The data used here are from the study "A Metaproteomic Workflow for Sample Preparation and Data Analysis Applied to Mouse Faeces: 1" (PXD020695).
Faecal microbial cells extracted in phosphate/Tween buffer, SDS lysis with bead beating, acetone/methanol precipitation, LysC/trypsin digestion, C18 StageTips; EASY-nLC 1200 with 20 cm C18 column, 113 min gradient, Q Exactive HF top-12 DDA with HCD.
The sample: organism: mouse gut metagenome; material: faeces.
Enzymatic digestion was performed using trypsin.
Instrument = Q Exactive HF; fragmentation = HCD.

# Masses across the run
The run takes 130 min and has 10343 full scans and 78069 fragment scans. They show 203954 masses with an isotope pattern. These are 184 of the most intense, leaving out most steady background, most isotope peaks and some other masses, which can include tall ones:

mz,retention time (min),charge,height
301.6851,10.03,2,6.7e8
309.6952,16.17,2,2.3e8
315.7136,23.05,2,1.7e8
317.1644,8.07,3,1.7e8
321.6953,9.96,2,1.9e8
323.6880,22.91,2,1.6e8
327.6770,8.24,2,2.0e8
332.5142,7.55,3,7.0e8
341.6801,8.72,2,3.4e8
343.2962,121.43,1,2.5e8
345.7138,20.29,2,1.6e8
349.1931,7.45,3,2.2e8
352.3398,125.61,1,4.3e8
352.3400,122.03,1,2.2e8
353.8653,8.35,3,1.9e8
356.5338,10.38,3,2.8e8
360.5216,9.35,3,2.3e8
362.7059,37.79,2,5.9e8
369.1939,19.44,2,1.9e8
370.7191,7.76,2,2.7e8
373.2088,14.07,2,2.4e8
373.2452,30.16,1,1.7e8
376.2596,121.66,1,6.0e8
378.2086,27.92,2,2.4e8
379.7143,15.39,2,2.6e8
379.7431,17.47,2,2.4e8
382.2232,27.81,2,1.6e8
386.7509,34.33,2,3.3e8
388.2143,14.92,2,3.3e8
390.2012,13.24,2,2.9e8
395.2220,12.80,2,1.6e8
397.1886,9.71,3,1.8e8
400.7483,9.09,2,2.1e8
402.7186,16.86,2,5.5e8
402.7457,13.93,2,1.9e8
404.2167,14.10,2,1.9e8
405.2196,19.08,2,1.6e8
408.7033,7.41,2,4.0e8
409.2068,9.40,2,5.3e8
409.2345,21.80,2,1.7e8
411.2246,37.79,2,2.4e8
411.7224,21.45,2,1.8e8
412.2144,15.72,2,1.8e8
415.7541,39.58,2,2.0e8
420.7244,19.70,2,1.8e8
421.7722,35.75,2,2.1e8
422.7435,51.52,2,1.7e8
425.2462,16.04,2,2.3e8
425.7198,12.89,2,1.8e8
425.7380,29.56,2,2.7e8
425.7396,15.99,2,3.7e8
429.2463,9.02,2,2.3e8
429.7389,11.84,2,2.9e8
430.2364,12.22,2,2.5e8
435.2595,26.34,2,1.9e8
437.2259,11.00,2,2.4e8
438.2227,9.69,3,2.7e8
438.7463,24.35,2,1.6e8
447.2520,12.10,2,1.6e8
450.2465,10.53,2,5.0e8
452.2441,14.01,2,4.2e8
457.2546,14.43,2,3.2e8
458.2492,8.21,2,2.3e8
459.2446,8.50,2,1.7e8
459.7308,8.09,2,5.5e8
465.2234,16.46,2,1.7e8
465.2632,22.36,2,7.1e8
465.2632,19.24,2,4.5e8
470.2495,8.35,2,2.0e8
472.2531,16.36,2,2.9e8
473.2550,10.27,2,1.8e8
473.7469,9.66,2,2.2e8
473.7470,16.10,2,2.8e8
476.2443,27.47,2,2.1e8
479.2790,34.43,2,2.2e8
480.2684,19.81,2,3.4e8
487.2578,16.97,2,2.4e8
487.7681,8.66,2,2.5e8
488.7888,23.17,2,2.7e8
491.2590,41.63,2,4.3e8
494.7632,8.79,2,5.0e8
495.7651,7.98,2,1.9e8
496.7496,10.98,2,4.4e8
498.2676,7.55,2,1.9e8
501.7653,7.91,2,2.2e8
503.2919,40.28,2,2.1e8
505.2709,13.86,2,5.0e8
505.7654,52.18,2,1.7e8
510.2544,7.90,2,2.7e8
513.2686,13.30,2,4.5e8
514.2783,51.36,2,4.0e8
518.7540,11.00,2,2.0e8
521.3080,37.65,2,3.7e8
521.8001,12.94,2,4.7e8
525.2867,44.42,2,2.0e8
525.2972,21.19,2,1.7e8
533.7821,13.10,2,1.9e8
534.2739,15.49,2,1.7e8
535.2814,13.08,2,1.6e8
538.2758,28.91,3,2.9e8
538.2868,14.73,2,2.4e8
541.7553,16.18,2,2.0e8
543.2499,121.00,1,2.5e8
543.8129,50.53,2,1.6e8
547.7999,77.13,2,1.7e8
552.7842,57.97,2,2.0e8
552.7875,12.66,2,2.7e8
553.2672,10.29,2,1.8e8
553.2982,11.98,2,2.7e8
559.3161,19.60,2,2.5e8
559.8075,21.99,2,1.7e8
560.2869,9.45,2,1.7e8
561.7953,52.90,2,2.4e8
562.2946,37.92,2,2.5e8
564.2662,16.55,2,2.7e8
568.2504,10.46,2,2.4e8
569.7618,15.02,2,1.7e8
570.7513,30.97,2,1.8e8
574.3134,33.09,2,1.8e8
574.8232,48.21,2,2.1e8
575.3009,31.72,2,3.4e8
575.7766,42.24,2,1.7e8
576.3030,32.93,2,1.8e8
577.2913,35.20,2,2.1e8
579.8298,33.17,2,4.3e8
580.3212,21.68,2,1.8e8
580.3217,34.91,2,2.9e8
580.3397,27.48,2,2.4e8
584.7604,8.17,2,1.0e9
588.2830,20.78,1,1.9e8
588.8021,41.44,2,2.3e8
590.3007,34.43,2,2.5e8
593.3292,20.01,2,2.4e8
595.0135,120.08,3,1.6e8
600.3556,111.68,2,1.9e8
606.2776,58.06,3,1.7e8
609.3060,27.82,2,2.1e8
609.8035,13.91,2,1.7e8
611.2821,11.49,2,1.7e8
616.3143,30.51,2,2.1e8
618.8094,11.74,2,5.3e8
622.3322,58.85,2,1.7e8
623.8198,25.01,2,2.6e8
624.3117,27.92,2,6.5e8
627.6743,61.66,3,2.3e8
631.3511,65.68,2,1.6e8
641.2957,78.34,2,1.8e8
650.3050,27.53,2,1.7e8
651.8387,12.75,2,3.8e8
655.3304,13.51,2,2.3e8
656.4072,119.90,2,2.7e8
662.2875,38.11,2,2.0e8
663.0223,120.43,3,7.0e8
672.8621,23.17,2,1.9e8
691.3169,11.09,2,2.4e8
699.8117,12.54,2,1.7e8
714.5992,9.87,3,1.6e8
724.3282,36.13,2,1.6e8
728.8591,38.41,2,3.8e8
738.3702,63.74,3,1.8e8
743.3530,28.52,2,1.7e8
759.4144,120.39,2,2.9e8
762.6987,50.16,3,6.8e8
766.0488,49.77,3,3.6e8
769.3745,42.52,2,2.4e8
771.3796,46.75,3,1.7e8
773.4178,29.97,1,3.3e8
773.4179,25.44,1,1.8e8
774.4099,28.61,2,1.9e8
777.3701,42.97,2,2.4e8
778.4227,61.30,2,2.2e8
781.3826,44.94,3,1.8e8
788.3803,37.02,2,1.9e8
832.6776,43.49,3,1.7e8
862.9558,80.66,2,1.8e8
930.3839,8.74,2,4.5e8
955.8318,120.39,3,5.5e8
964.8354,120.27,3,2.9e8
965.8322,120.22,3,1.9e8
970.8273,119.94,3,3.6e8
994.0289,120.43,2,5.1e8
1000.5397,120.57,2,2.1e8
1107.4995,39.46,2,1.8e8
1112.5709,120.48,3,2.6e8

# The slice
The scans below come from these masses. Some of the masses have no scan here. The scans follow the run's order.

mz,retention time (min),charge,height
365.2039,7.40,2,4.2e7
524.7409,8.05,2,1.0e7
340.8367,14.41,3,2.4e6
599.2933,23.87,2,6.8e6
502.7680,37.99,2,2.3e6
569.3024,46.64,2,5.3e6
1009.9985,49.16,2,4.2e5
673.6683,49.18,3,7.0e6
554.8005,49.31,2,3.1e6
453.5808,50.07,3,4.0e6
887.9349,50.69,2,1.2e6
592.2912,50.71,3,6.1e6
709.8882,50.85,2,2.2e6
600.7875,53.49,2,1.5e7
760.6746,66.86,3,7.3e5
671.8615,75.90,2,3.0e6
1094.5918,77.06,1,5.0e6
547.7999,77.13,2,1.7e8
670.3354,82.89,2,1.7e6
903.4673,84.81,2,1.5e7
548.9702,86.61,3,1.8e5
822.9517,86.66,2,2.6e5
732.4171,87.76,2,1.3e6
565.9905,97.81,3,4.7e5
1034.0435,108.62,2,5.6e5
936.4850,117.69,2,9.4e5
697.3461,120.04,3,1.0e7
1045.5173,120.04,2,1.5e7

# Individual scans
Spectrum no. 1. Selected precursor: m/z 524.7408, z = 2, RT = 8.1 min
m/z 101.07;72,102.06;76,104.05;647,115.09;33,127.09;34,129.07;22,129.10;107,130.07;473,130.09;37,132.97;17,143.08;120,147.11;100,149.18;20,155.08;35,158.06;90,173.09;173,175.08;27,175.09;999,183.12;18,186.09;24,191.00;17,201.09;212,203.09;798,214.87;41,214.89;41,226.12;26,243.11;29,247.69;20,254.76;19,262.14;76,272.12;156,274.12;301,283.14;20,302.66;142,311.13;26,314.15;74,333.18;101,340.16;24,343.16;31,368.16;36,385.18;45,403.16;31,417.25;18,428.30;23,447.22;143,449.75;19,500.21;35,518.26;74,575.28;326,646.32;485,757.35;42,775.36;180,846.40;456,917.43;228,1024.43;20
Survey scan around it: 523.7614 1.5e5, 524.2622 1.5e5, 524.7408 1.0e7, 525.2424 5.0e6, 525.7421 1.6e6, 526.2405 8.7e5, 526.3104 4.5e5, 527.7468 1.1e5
Assignments: y1 +K (147.11), y2 +D (262.14), y3 +A (333.18), y4 +N (447.22), y5 +A (518.26), y6 +G (575.28), y7 +A (646.32), y8 +E (775.36), y9 +A (846.40), y10 +A (917.43), b2 +MA (203.09), b3 +A (274.12), b4 +E (403.16), y1-18 (129.10), y1-17 (130.09), y8-18 (757.35), a2 (175.09), int(AG-28) (101.07), int(AA-28) (115.09), int(AG) (129.07), int(AA) (143.08), int(AE-28) (173.09), int(AN) (186.09), int(AE) (201.09), int(GAN) (243.11), int(AAE) (272.12), int(AGAN) (314.15), int(AAEA) (343.16), Imm-E (102.06), Imm-M (104.05)
Assignment: MAAEAGANADK - 99%

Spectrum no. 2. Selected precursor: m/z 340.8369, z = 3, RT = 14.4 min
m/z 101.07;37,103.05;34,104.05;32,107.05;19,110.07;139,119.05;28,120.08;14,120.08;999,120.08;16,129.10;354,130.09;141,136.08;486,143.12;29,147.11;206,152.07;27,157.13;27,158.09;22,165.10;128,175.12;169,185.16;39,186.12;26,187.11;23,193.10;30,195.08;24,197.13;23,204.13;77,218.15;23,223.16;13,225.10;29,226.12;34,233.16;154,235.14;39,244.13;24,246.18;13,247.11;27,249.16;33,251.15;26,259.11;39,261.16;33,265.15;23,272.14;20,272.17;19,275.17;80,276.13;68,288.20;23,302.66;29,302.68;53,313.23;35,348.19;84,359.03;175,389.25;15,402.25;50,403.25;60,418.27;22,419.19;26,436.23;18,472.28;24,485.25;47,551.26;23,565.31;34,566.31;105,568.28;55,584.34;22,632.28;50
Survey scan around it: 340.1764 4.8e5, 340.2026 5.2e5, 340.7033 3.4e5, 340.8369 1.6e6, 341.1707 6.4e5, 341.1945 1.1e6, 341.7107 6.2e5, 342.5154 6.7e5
Assignments: y1 +K (147.11), y3 +SN (348.19), y4 +H (485.25), y5 +M[+15.9949] (632.28), b2 +LF (261.16), y1-18 (129.10), y1-17 (130.09), y2-17 (244.13), y5-64 (568.28), a2 (233.16), Imm-Q (101.07), Imm-M (104.05), Imm-H (110.07), Imm-F (120.08)
Assignment: LFQM[+15.9949]HSNK - 98%

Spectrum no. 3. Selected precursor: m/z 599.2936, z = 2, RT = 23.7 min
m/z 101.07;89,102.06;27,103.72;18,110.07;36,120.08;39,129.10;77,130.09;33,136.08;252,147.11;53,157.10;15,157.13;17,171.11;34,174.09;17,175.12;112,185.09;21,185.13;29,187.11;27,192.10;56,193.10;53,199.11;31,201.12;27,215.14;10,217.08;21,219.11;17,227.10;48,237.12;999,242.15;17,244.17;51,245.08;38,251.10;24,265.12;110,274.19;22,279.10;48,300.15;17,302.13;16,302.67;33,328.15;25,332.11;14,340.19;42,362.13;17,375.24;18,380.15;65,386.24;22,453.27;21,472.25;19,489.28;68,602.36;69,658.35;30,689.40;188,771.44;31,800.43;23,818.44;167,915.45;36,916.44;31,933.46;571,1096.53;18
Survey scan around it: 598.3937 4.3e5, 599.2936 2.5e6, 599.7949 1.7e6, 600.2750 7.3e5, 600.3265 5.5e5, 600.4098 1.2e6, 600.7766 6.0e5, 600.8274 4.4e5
Assignments: y1 +R (175.12), y2 +V (274.19), y3 +T (375.24), y4 +N (489.28), y5 +L (602.36), y6 +S (689.40), y7 +E (818.44), y8 +D (933.46), y9 +Y (1096.53), b2 +TY (265.12), b3 +D (380.15), y4-17 (472.25), y7-18 (800.43), y8-18 (915.45), y8-17 (916.44), b3-18 (362.13), a2 (237.12), int(SL) (201.12), int(ES) (217.08), int(DE) (245.08), int(YD-28) (251.10), int(YD) (279.10), int(DES) (332.11), Imm-E (102.06), Imm-Y (136.08)
Assignment: TYDESLNTVR - 99%

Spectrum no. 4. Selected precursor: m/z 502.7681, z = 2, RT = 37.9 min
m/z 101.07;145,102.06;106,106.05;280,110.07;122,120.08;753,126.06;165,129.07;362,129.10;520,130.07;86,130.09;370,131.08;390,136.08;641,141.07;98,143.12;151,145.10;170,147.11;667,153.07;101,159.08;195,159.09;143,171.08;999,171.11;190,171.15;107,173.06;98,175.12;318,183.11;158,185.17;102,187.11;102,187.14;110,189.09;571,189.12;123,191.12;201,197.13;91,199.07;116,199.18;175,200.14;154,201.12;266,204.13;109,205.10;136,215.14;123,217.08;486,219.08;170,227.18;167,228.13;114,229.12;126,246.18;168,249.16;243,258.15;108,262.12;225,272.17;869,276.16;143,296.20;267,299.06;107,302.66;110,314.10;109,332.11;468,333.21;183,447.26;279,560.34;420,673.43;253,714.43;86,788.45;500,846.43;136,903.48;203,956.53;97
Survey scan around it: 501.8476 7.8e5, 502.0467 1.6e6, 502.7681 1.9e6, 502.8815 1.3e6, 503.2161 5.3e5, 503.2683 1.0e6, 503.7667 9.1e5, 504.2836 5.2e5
Assignments: y1 +K (147.11), y2 +V (246.18), y3 +S (333.21), y4 +N (447.26), y5 +L (560.34), y6 +L (673.43), y7 +D (788.45), y8 +D (903.48), b2 +TD (217.08), b3 +D (332.11), y1-18 (129.10), y1-17 (130.09), b2-18 (199.07), b3-18 (314.10), a2 (189.09)
Assignment: TDDLLNSVK - 99%

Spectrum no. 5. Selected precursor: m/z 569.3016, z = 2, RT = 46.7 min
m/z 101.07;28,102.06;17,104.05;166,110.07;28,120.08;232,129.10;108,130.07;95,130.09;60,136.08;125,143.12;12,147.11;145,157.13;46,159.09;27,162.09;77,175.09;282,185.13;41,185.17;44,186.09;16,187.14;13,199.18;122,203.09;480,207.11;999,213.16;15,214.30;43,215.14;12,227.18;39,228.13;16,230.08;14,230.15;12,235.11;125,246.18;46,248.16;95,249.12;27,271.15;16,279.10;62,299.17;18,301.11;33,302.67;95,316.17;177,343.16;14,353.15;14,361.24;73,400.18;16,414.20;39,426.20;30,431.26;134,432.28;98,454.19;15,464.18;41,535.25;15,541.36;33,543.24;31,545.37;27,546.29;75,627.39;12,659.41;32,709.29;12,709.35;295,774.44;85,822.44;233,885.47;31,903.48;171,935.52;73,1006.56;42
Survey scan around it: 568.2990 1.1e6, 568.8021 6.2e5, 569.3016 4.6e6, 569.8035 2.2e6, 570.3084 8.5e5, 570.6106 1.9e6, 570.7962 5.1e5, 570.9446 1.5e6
Assignments: y1 +K (147.11), y2 +V (246.18), y4 +GQ (431.26), y5 +D (546.29), y6 +Y (709.35), y7 +L (822.44), y8 +I (935.52), y9 +A (1006.56), b2 +MA (203.09), b3 +I (316.17), y1-18 (129.10), y1-17 (130.09), a2 (175.09), int(AI-28) (157.13), int(AI) (185.13), int(GQ) (186.09), int(IL-28) (199.18), int(IL) (227.18), int(QV) (228.13), int(YD) (279.10), int(DGQ) (301.11), int(DGQV) (400.18), int(YDGQ) (464.18), Imm-Q (101.07), Imm-M (104.05), Imm-Y (136.08)
Assignment: MAILYDGQVK - 99%

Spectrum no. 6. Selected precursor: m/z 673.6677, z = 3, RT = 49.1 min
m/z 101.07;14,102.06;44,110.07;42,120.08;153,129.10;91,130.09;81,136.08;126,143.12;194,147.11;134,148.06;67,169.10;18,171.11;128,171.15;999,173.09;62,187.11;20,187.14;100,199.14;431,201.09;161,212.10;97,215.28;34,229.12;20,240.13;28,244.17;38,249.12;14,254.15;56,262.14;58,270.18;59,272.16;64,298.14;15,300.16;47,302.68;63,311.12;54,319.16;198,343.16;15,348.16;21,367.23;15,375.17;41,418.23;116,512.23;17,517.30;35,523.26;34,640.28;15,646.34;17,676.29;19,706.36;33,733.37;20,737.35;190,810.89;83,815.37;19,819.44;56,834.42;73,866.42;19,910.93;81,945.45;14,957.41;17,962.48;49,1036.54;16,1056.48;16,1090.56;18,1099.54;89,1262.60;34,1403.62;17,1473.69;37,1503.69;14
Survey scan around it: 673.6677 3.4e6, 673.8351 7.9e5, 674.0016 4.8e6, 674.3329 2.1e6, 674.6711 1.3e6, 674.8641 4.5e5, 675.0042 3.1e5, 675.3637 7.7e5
Assignments: y1 +K (147.11), y2 +D (262.14), y3 +G (319.16), y4 +V (418.23), y5 +V (517.30), y6 +E (646.34), y7 +S (733.37), y8 +T (834.42), y9 +Q (962.48), y10 +H (1099.54), y11 +Y (1262.60), y13 +PN (1473.69), y13^2 (737.35), y14^2 +F (810.89), y16^2 +AE (910.93), b2 +VV (199.14), b3 +A (270.18), y1-18 (129.10), y1-17 (130.09), y9-17 (945.45), a2 (171.15), int(VA-28) (143.12), int(VA) (171.11), int(AE-28) (173.09), int(AE) (201.09), int(PN) (212.10), int(EV) (229.12), int(VAE) (300.16), int(AEF) (348.16), int(PNY) (375.17), int(PNYH) (512.23), int(PNYHQ) (640.28), Imm-Q (101.07), Imm-E (102.06), Imm-H (110.07), Imm-F (120.08), Imm-Y (136.08)
Assignment: VVAEFPNYHQTSEVVGDK - 99%

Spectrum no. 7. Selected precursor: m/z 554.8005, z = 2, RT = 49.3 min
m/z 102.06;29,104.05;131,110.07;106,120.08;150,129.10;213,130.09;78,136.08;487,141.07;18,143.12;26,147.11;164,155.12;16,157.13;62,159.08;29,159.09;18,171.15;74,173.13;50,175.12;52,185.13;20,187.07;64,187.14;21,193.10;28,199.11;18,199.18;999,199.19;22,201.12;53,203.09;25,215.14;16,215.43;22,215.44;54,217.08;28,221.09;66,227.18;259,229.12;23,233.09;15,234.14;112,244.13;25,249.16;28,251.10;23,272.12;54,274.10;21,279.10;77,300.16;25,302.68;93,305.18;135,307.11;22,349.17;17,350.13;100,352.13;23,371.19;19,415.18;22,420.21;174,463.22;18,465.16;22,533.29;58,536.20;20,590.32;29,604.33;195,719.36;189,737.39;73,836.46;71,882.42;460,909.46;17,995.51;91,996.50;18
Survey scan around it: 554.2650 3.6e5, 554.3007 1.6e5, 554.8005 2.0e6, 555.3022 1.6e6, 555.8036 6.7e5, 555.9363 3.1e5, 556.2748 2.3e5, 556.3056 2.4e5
Assignments: y1 +K (147.11), y2 +S (234.14), y3 +A (305.18), y4 +D (420.21), y5 +I (533.29), y6 +A (604.33), y7 +D (719.36), y8 +Y (882.42), y9 +L (995.51), b2 +LL (227.18), y1-18 (129.10), y1-17 (130.09), a2 (199.18), int(AS-18) (141.07), int(AI-28) (157.13), int(AS) (159.08), int(AI) (185.13), int(DA) (187.07), int(ID-28) (201.12), int(ID) (229.12), int(YD-28) (251.10), int(DAS) (274.10), int(YD) (279.10), int(DAI) (300.16), int(YDA) (350.13), int(AIDA) (371.19), int(DAID) (415.18), int(LYDA) (463.22), Imm-Y (136.08)
Assignment: LLYDAIDASK - 99%

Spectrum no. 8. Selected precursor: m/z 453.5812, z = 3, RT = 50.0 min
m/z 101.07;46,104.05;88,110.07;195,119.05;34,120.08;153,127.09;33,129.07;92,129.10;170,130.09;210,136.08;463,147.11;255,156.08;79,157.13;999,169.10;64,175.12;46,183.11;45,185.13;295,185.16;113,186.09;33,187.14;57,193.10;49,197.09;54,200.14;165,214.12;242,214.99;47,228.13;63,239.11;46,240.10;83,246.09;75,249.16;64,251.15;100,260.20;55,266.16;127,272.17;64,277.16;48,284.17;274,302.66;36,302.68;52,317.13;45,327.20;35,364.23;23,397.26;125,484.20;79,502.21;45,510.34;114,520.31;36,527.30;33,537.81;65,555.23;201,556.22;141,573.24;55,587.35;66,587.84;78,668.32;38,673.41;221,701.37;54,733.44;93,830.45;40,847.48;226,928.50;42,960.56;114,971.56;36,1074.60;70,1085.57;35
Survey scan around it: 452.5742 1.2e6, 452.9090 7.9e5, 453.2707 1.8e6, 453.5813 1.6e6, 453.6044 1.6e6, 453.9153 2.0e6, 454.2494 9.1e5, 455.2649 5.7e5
Assignments: y1 +K (147.11), y2 +H (284.17), y3 +I (397.26), y4 +I (510.34), y5 +Y (673.41), b4 (502.21), b5 +A (573.24), y1-18 (129.10), y1-17 (130.09), y2-18 (266.16), y9-17 (1085.57), b2-18 (239.11), b2-17 (240.10), b4-18 (484.20), b5-18 (555.23), b5-17 (556.22), b6-18 (668.32), a1 (101.07), int(MNA) (317.13), int(IIH) (364.23), int(YIIH) (527.30), Imm-M (104.05), Imm-H (110.07), Imm-Y (136.08)
Assignment: QQMNALYIIHK - 99%

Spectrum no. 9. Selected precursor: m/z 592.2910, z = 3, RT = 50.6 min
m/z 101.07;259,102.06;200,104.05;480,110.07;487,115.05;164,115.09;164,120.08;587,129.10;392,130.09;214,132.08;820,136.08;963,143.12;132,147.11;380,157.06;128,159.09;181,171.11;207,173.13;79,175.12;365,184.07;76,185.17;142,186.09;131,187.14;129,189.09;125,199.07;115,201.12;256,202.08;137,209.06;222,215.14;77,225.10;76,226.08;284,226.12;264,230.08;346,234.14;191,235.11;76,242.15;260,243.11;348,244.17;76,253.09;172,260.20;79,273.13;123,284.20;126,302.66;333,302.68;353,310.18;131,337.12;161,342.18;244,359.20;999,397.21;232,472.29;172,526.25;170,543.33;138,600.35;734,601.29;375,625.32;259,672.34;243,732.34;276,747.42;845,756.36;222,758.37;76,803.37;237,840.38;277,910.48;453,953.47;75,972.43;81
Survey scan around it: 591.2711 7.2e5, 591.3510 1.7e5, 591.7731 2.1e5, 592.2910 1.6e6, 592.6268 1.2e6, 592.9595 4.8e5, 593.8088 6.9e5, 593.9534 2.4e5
Assignments: y1 +R (175.12), y3 +PS (359.20), y4 +I (472.29), y5 +A (543.33), y6 +G (600.35), y7 +F (747.42), y8 +Y (910.48), b2 +NQ (243.11), y3-17 (342.18), y13-17^2 (758.37), b2-18 (225.10), b2-17 (226.08), int(GAI) (242.15), Imm-Q (101.07), Imm-E (102.06), Imm-H (110.07), Imm-F (120.08), Imm-Y (136.08)
Assignment: NQQLEDHYFGAIPSR - 99%

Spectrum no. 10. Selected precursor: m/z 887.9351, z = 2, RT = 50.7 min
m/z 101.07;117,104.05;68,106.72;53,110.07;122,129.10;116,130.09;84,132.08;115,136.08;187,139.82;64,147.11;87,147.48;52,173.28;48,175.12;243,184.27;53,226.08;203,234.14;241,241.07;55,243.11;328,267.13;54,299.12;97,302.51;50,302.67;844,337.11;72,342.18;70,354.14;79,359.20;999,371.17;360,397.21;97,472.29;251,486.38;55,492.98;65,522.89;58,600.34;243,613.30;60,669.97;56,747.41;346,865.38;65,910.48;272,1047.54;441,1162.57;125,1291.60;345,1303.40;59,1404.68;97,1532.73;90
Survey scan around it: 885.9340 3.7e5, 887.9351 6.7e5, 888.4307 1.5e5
The same neutral mass as scan 9, in a different charge state and at about the same time. Shared peaks include that scan's b2, y1, y3, y4, y6, y7 and y8.
Assignments: y1 +R (175.12), y3 +PS (359.20), y4 +I (472.29), y6 +GA (600.34), y7 +F (747.41), y8 +Y (910.48), y9 +H (1047.54), y10 +D (1162.57), y11 +E (1291.60), y12 +L (1404.68), y13 +Q (1532.73), b2 +NQ (243.11), b3 +Q (371.17), b5 +LE (613.30), b7 +DH (865.38), y3-17 (342.18), b2-17 (226.08), b3-17 (354.14), Imm-Q (101.07), Imm-H (110.07), Imm-Y (136.08)
Assignment: NQQLEDHYFGAIPSR - 99%

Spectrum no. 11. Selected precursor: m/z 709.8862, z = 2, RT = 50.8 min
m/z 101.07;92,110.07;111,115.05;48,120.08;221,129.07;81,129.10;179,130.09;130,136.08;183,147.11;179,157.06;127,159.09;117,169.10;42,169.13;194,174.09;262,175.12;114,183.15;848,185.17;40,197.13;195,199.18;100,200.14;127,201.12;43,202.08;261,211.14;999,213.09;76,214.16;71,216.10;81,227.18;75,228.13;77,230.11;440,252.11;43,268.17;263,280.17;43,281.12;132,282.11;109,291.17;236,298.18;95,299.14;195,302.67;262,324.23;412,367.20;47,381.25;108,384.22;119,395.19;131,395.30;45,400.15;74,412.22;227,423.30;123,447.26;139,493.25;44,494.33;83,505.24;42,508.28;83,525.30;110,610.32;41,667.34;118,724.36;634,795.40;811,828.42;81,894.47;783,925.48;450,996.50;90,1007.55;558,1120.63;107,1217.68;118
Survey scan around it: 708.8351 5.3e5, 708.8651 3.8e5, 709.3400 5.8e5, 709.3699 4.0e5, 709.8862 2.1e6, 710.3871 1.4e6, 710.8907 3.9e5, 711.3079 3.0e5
Assignments: y1 +K (147.11), y3 +GS (291.17), y5 +GV (447.26), y6 +Y (610.32), y7 +G (667.34), y8 +G (724.36), y9 +A (795.40), y10 +V (894.47), y11 +I (1007.55), y12 +I (1120.63), y13 +P (1217.68), b2 +NS (202.08), b3 +P (299.14), b4 +I (412.22), b5 +I (525.30), y1-18 (129.10), y1-17 (130.09), b3-18 (281.12), b3-17 (282.11), b4-17 (395.19), b5-17 (508.28), a2 (174.09), a4 (384.22), int(AG-28) (101.07), int(GG) (115.05), int(AG) (129.07), int(PI-28) (183.15), int(II-28) (199.18), int(PI) (211.14), int(II) (227.18), int(VAG) (228.13), int(SPI-18) (280.17), int(SPI) (298.18), int(PII) (324.23), int(PIIV) (423.30), int(PIIVA) (494.33), Imm-Y (136.08)
Assignment: NSPIIVAGGYGVGSK - 99%

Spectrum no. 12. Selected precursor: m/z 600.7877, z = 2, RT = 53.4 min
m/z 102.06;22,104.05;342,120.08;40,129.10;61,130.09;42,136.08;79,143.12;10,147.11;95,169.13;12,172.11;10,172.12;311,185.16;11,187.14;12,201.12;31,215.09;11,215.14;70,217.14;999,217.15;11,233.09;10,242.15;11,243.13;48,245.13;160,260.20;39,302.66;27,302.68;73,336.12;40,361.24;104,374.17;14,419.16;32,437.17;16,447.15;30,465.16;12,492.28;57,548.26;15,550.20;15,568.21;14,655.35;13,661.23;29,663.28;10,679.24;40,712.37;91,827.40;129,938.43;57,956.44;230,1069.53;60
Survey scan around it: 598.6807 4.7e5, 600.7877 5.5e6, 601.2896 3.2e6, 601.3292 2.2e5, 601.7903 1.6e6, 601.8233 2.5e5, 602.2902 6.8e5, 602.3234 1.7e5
Assignments: y1 +K (147.11), y2 +I (260.20), y3 +T (361.24), y4 +M (492.28), y5 +Y (655.35), y6 +G (712.37), y7 +D (827.40), y8 +E (956.44), y9 +L (1069.53), b2 +ML (245.13), b3 +E (374.17), y1-18 (129.10), y1-17 (130.09), y8-18 (938.43), a2 (217.14), int(TI-28) (187.14), int(MT-18) (215.09), int(TI) (215.14), int(MT) (233.09), int(LE) (243.13), int(DGY) (336.12), int(EDGY) (465.16), Imm-E (102.06), Imm-M (104.05), Imm-Y (136.08)
Assignment: MLEDGYMTIK - 99%

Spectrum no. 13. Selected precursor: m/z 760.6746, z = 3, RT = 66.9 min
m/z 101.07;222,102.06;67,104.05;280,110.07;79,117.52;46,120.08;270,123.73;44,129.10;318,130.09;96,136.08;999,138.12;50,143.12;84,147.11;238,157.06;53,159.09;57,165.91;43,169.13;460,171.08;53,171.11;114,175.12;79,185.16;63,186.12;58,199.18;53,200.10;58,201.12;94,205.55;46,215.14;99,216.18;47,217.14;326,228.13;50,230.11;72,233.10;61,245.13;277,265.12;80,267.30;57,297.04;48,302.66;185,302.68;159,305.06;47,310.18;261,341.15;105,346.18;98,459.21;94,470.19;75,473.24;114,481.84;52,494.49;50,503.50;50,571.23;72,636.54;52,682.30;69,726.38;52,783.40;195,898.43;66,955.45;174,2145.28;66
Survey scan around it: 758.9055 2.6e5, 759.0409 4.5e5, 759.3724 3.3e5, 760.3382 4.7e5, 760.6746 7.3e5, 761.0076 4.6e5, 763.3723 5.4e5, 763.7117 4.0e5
Assignments: y1 +K (147.11), y2 +Y (310.18), y3 +Y (473.24), y6 +GPV (726.38), y7 +G (783.40), y8 +D (898.43), y9 +G (955.45), b2 +LM (245.13), b3 +T (346.18), y1-18 (129.10), y1-17 (130.09), a2 (217.14), int(MT) (233.10), int(PDQ) (341.15), int(PDQE) (470.19), Imm-Q (101.07), Imm-E (102.06), Imm-M (104.05), Imm-Y (136.08)
Assignment: LMTPDQEYMTNGDGGPVYYK with an M+1 precursor - 80%; alternatively LMTPDQEYMTN[+0.9840]GDGGPVYYK - 10%
The 1 Da shift has two readings: isotope or deamidation.

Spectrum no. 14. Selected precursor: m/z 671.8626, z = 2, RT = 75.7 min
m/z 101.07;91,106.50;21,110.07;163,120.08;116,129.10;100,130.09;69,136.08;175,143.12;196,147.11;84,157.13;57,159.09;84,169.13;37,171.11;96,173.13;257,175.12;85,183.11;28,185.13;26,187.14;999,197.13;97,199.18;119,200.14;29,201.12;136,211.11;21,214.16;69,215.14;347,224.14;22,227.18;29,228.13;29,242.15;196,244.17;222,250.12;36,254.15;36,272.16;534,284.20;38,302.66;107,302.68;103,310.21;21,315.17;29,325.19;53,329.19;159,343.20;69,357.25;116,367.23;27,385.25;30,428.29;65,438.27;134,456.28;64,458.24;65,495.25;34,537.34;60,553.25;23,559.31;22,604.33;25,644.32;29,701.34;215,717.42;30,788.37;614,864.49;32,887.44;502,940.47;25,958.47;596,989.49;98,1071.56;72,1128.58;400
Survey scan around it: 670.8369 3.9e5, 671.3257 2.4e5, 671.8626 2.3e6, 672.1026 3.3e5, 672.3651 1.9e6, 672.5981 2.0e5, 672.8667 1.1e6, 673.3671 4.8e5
Assignments: y1 +R (175.12), y3 +GP (329.19), y4 +E (458.24), y5 +W (644.32), y6 +G (701.34), y7 +S (788.37), y8 +V (887.44), y9 +A (958.47), y11 +GL (1128.58), b2 +TL (215.14), b3 +G (272.16), b4 +L (385.25), b5 +A (456.28), b11 (1071.56), b2-18 (197.13), b3-18 (254.15), b4-18 (367.23), b5-18 (438.27), b6-18 (537.34), a2 (187.14), a3 (244.17), a4 (357.25), a5 (428.29), int(LG-28) (143.12), int(LA-28) (157.13), int(LG) (171.11), int(LA) (185.13), int(GLA) (242.15), int(LGL) (284.20), int(AVSG) (315.17), Imm-W (159.09)
Assignment: TLGLAVSGWEGPR - 99%

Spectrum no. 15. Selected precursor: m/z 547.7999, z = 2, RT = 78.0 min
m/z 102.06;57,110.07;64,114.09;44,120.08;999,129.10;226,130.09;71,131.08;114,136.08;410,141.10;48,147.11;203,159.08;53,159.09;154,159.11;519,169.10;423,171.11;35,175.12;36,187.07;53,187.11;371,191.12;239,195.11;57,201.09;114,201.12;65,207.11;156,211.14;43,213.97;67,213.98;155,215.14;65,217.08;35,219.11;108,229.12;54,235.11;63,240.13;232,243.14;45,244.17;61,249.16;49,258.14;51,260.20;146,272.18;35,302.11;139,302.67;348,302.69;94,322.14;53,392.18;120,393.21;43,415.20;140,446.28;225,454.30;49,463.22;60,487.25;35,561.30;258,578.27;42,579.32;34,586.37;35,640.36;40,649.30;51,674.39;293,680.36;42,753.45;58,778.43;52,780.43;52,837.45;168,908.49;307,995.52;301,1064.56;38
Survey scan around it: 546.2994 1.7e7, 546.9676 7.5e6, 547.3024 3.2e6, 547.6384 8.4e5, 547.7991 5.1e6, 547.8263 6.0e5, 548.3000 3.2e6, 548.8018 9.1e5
Assignments: y1 +K (147.11), y2 +I (260.20), y3 +W (446.28), y4 +D (561.30), y5 +I (674.39), y6 +Y (837.45), y7 +A (908.49), y8 +S (995.52), b2 +VS (187.11), b3 +A (258.14), y1-18 (129.10), y1-17 (130.09), b2-18 (169.10), b3-18 (240.13), a2 (159.11), int(SA-28) (131.08), int(SA) (159.08), int(ID-28) (201.12), int(AY-28) (207.11), int(ID) (229.12), int(AY) (235.11), int(DW) (302.11), int(SAY) (322.14), int(YID) (392.18), int(IDW) (415.20), int(AYID) (463.22), Imm-Y (136.08), Imm-W (159.09)
Assignment: VSAYIDWIK - 99%

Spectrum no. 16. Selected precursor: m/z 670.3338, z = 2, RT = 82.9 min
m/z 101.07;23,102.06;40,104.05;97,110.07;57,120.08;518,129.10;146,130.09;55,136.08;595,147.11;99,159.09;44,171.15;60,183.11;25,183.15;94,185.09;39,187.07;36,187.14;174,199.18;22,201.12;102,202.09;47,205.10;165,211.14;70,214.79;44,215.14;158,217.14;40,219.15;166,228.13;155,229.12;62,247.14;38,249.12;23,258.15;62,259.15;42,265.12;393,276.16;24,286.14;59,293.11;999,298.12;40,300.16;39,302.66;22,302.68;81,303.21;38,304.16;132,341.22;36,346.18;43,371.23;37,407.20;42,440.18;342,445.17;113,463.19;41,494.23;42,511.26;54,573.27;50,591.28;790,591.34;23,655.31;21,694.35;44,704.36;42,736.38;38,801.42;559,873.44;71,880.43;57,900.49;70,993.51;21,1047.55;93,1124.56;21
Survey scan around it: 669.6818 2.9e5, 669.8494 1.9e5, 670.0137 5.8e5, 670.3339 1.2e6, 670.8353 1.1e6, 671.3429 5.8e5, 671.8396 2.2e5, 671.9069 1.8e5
Assignments: y1 +K (147.11), y2 +E (276.16), y3 +M (407.20), y4 +S (494.23), y5 +P (591.28), y6 +I (704.36), y7 +P (801.42), y8 +V (900.49), y9 +F (1047.55), b2 +YE (293.11), b3 +F (440.18), y1-18 (129.10), y1-17 (130.09), y2-18 (258.15), y5-18 (573.27), a2 (265.12), int(PI-28) (183.15), int(PS) (185.09), int(PI) (211.14), int(FV-28) (219.15), int(FV) (247.14), int(PSME) (445.17), int(PIPSME) (655.31), Imm-E (102.06), Imm-M (104.05), Imm-F (120.08), Imm-Y (136.08)
Assignment: YEFVPIPSMEK - 99%

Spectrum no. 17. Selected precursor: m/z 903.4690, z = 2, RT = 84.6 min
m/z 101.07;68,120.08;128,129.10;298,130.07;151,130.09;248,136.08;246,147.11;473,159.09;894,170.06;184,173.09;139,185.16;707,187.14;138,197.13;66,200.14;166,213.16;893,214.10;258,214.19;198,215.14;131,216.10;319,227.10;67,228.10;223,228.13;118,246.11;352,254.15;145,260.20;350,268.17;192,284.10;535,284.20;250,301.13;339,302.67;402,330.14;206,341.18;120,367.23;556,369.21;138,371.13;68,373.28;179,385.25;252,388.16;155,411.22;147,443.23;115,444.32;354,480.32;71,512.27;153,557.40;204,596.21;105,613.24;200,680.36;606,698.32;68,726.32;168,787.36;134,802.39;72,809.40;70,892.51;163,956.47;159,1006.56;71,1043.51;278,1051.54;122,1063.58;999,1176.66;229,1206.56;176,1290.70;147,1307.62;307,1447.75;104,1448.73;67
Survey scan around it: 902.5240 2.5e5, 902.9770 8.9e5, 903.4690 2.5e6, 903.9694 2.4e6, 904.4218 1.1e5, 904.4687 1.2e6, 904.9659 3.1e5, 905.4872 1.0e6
Assignments: no ion series assigned
Assignment: unassigned

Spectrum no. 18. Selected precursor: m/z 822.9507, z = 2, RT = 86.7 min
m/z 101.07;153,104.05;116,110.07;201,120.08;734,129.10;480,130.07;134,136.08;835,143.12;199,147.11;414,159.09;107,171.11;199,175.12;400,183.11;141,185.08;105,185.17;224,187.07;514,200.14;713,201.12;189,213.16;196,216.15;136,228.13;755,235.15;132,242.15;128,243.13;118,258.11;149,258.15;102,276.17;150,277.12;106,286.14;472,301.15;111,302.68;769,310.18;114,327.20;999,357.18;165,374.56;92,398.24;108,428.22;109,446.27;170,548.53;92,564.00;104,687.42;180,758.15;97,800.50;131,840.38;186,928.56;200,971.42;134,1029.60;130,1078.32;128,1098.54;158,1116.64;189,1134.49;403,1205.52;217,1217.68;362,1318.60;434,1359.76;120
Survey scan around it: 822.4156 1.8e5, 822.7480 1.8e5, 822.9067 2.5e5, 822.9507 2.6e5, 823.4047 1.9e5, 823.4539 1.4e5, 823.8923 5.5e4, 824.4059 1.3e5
Assignments: y1 +R (175.12), y2 +T (276.17), y4 +GI (446.27), y6 +LQ (687.42), y7 +I (800.50), y8 +Q (928.56), y9 +T (1029.60), y10 +S (1116.64), y11 +T (1217.68), y13 +AA (1359.76), b2 +DA (187.07), b3 +V (286.14), b4 +A (357.18), b5 +A (428.22), a3 (258.15), int(AVA) (242.15), Imm-Q (101.07)
Assignment: DAVAATSTQILQGITR - 99%

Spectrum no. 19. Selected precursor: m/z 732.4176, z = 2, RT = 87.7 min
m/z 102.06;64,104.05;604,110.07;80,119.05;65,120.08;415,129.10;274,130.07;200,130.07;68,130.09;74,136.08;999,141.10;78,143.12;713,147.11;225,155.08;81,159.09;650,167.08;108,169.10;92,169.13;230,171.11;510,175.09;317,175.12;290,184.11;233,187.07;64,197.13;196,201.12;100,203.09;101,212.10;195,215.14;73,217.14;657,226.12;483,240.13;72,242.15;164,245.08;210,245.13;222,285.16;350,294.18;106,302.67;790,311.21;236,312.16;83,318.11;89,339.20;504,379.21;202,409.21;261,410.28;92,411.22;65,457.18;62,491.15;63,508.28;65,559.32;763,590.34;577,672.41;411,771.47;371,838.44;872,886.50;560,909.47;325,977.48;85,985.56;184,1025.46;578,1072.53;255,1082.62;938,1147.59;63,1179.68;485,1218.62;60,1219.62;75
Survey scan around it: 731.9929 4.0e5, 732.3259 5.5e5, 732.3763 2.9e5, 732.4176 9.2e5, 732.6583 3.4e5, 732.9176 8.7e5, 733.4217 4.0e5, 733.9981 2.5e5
Assignments: y1 +R (175.12), y5 (559.32), y6 +L (672.41), y7 +V (771.47), y8 +D (886.50), y9 +V (985.56), y10 +P (1082.62), y11 +P (1179.68), y11^2 (590.34), b2 +GI (171.11), b3 +N (285.16), a2 (143.12), int(PPV) (294.18), int(PVD) (312.16), int(PPVD) (409.21), int(PVDV) (411.22), int(PPVDV) (508.28)
Assignment: GINPPVDVLPSLSR - 99%

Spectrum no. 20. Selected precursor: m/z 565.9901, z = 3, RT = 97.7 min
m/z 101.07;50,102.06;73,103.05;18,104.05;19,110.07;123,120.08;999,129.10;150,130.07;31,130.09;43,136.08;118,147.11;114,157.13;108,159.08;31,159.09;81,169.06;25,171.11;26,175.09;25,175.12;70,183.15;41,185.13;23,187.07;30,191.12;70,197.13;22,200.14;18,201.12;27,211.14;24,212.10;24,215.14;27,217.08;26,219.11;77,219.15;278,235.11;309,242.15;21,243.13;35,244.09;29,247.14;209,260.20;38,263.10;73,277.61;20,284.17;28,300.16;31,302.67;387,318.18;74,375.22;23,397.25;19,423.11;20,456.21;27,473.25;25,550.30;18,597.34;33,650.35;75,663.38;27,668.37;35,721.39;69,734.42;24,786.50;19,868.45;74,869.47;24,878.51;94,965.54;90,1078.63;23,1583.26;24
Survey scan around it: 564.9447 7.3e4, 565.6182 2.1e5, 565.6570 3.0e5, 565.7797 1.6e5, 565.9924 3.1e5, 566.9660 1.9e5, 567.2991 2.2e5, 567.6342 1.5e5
Assignments: y1 +K (147.11), y2 +H (284.17), y5 +IEA (597.34), y6 +A (668.37), y8 +PL (878.51), y9 +S (965.54), y10 +I (1078.63), b2 +VF (247.14), b3 +A (318.18), y1-18 (129.10), y1-17 (130.09), a2 (219.15), int(AL-28) (157.13), int(GE-28) (159.08), int(GE-18) (169.06), int(LG) (171.11), int(PL-28) (183.15), int(AL) (185.13), int(GE) (187.07), int(FA-28) (191.12), int(IS) (201.12), int(PL) (211.14), int(EI-28) (215.14), int(FA) (219.11), int(ALG) (242.15), int(EI) (243.13), int(LGE) (300.16), Imm-E (102.06), Imm-H (110.07), Imm-F (120.08)
Assignment: VFALGEISPLAIEAHK with an M+1 precursor - 99%

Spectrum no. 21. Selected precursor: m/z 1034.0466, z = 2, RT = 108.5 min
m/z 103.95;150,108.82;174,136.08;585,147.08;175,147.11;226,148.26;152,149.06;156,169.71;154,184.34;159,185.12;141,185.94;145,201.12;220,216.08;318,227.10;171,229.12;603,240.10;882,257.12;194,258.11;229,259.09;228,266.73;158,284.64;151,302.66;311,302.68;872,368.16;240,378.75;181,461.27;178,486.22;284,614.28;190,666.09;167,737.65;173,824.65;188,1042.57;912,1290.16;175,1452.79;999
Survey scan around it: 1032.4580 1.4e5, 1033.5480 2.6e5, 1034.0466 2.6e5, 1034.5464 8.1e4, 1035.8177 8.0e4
Assignments: y1 +K (147.11), y4 +NTV (461.27), y9 (1042.57), y13 (1452.79), b2 +VE (229.12), b4 +EQ (486.22), b5 +Q (614.28), a2 (201.12)
Assignment: VEEQQPEALPEEILNTVK with an M+1 precursor - 90%

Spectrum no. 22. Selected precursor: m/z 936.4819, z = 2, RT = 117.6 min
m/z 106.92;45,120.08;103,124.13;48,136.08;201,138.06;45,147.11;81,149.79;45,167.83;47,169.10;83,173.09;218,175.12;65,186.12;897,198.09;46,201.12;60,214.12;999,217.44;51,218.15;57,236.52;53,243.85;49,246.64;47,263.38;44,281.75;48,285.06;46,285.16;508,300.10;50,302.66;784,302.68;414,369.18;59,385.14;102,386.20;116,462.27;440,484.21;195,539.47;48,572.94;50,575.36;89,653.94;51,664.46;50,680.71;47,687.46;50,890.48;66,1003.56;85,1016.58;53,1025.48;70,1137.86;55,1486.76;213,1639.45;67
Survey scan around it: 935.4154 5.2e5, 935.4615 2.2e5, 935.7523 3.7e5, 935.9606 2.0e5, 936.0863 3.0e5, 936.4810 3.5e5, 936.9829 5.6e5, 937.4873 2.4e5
Assignments: y1 +K (147.11), y2 +A (218.15), y4 +PF (462.27), y5 +I (575.36), y7 +WE (890.48), y8 +I (1003.56), y13 (1486.76), b2 +NV (214.12), b3 +A (285.16), b4 +T (386.20), y2-17 (201.12), b4-17 (369.18), a2 (186.12), int(AT) (173.09), int(PGDD) (385.14), int(PGDDV) (484.21), Imm-F (120.08)
Assignment: NVATPGDDVIWEIPFAK - 99%

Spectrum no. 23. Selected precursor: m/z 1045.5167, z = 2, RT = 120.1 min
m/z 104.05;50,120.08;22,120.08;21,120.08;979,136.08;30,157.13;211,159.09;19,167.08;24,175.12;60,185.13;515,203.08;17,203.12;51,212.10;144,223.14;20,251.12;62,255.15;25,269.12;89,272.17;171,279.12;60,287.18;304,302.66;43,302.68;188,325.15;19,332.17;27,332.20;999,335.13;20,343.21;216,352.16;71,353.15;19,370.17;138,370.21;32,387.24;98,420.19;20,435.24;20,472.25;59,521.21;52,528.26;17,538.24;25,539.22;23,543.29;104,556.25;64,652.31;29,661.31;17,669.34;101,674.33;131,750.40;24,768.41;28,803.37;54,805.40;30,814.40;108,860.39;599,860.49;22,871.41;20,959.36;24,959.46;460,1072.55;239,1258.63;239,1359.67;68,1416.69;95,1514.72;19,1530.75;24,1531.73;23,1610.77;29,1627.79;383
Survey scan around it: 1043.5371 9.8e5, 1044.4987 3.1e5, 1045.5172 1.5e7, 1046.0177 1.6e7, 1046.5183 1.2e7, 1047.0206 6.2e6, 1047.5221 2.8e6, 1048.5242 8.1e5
Assignments: y1 +R (175.12), y2 +P (272.17), y3 +A (343.21), y4 +E (472.25), y5 +A (543.29), y7 +EM (803.37), y8 +G (860.39), y9 +V (959.46), y10 +I (1072.55), y11 +W (1258.63), y12 +T (1359.67), y14 +NG (1530.75), y15 +P (1627.79), y15^2 (814.40), b2 +AI (185.13), b3 +F (332.20), b6 +MPN (674.33), b13 (1416.69), y2-17 (255.15), y15-17 (1610.77), y15-18^2 (805.40), y16-17^2 (871.41), a2 (157.13), int(MA) (203.08), int(PN) (212.10), int(FM-28) (251.12), int(PNG) (269.12), int(FM) (279.12), int(PNGT) (370.17), int(PNGTW) (556.25), int(PNGTWI) (669.34), Imm-M (104.05), Imm-F (120.08), Imm-W (159.09)
Assignment: AIFMPNGTWIVGEMAEAPR - 99%

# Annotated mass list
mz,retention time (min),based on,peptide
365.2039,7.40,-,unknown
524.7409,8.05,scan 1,MAAEAGANADK
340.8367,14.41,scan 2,LFQM[+15.9949]HSNK
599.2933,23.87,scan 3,TYDESLNTVR
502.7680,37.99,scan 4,TDDLLNSVK
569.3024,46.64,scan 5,MAILYDGQVK
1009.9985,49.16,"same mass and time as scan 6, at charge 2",VVAEFPNYHQTSEVVGDK
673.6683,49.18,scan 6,VVAEFPNYHQTSEVVGDK
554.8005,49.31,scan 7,LLYDAIDASK
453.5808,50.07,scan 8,QQMNALYIIHK
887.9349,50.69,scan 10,NQQLEDHYFGAIPSR
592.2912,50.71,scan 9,NQQLEDHYFGAIPSR
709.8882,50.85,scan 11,NSPIIVAGGYGVGSK
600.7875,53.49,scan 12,MLEDGYMTIK
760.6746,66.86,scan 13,LMTPDQEYMTNGDGGPVYYK with an M+1 precursor (uncertain)
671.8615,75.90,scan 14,TLGLAVSGWEGPR
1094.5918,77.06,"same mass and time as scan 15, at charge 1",VSAYIDWIK
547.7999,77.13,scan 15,VSAYIDWIK
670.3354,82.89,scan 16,YEFVPIPSMEK
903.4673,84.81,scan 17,unknown
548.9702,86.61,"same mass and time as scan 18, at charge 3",DAVAATSTQILQGITR
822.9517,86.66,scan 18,DAVAATSTQILQGITR
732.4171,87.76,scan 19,GINPPVDVLPSLSR
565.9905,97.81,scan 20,VFALGEISPLAIEAHK with an M+1 precursor
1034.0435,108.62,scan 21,VEEQQPEALPEEILNTVK with an M+1 precursor
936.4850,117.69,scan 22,NVATPGDDVIWEIPFAK
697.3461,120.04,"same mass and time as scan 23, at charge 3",AIFMPNGTWIVGEMAEAPR
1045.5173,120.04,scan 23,AIFMPNGTWIVGEMAEAPR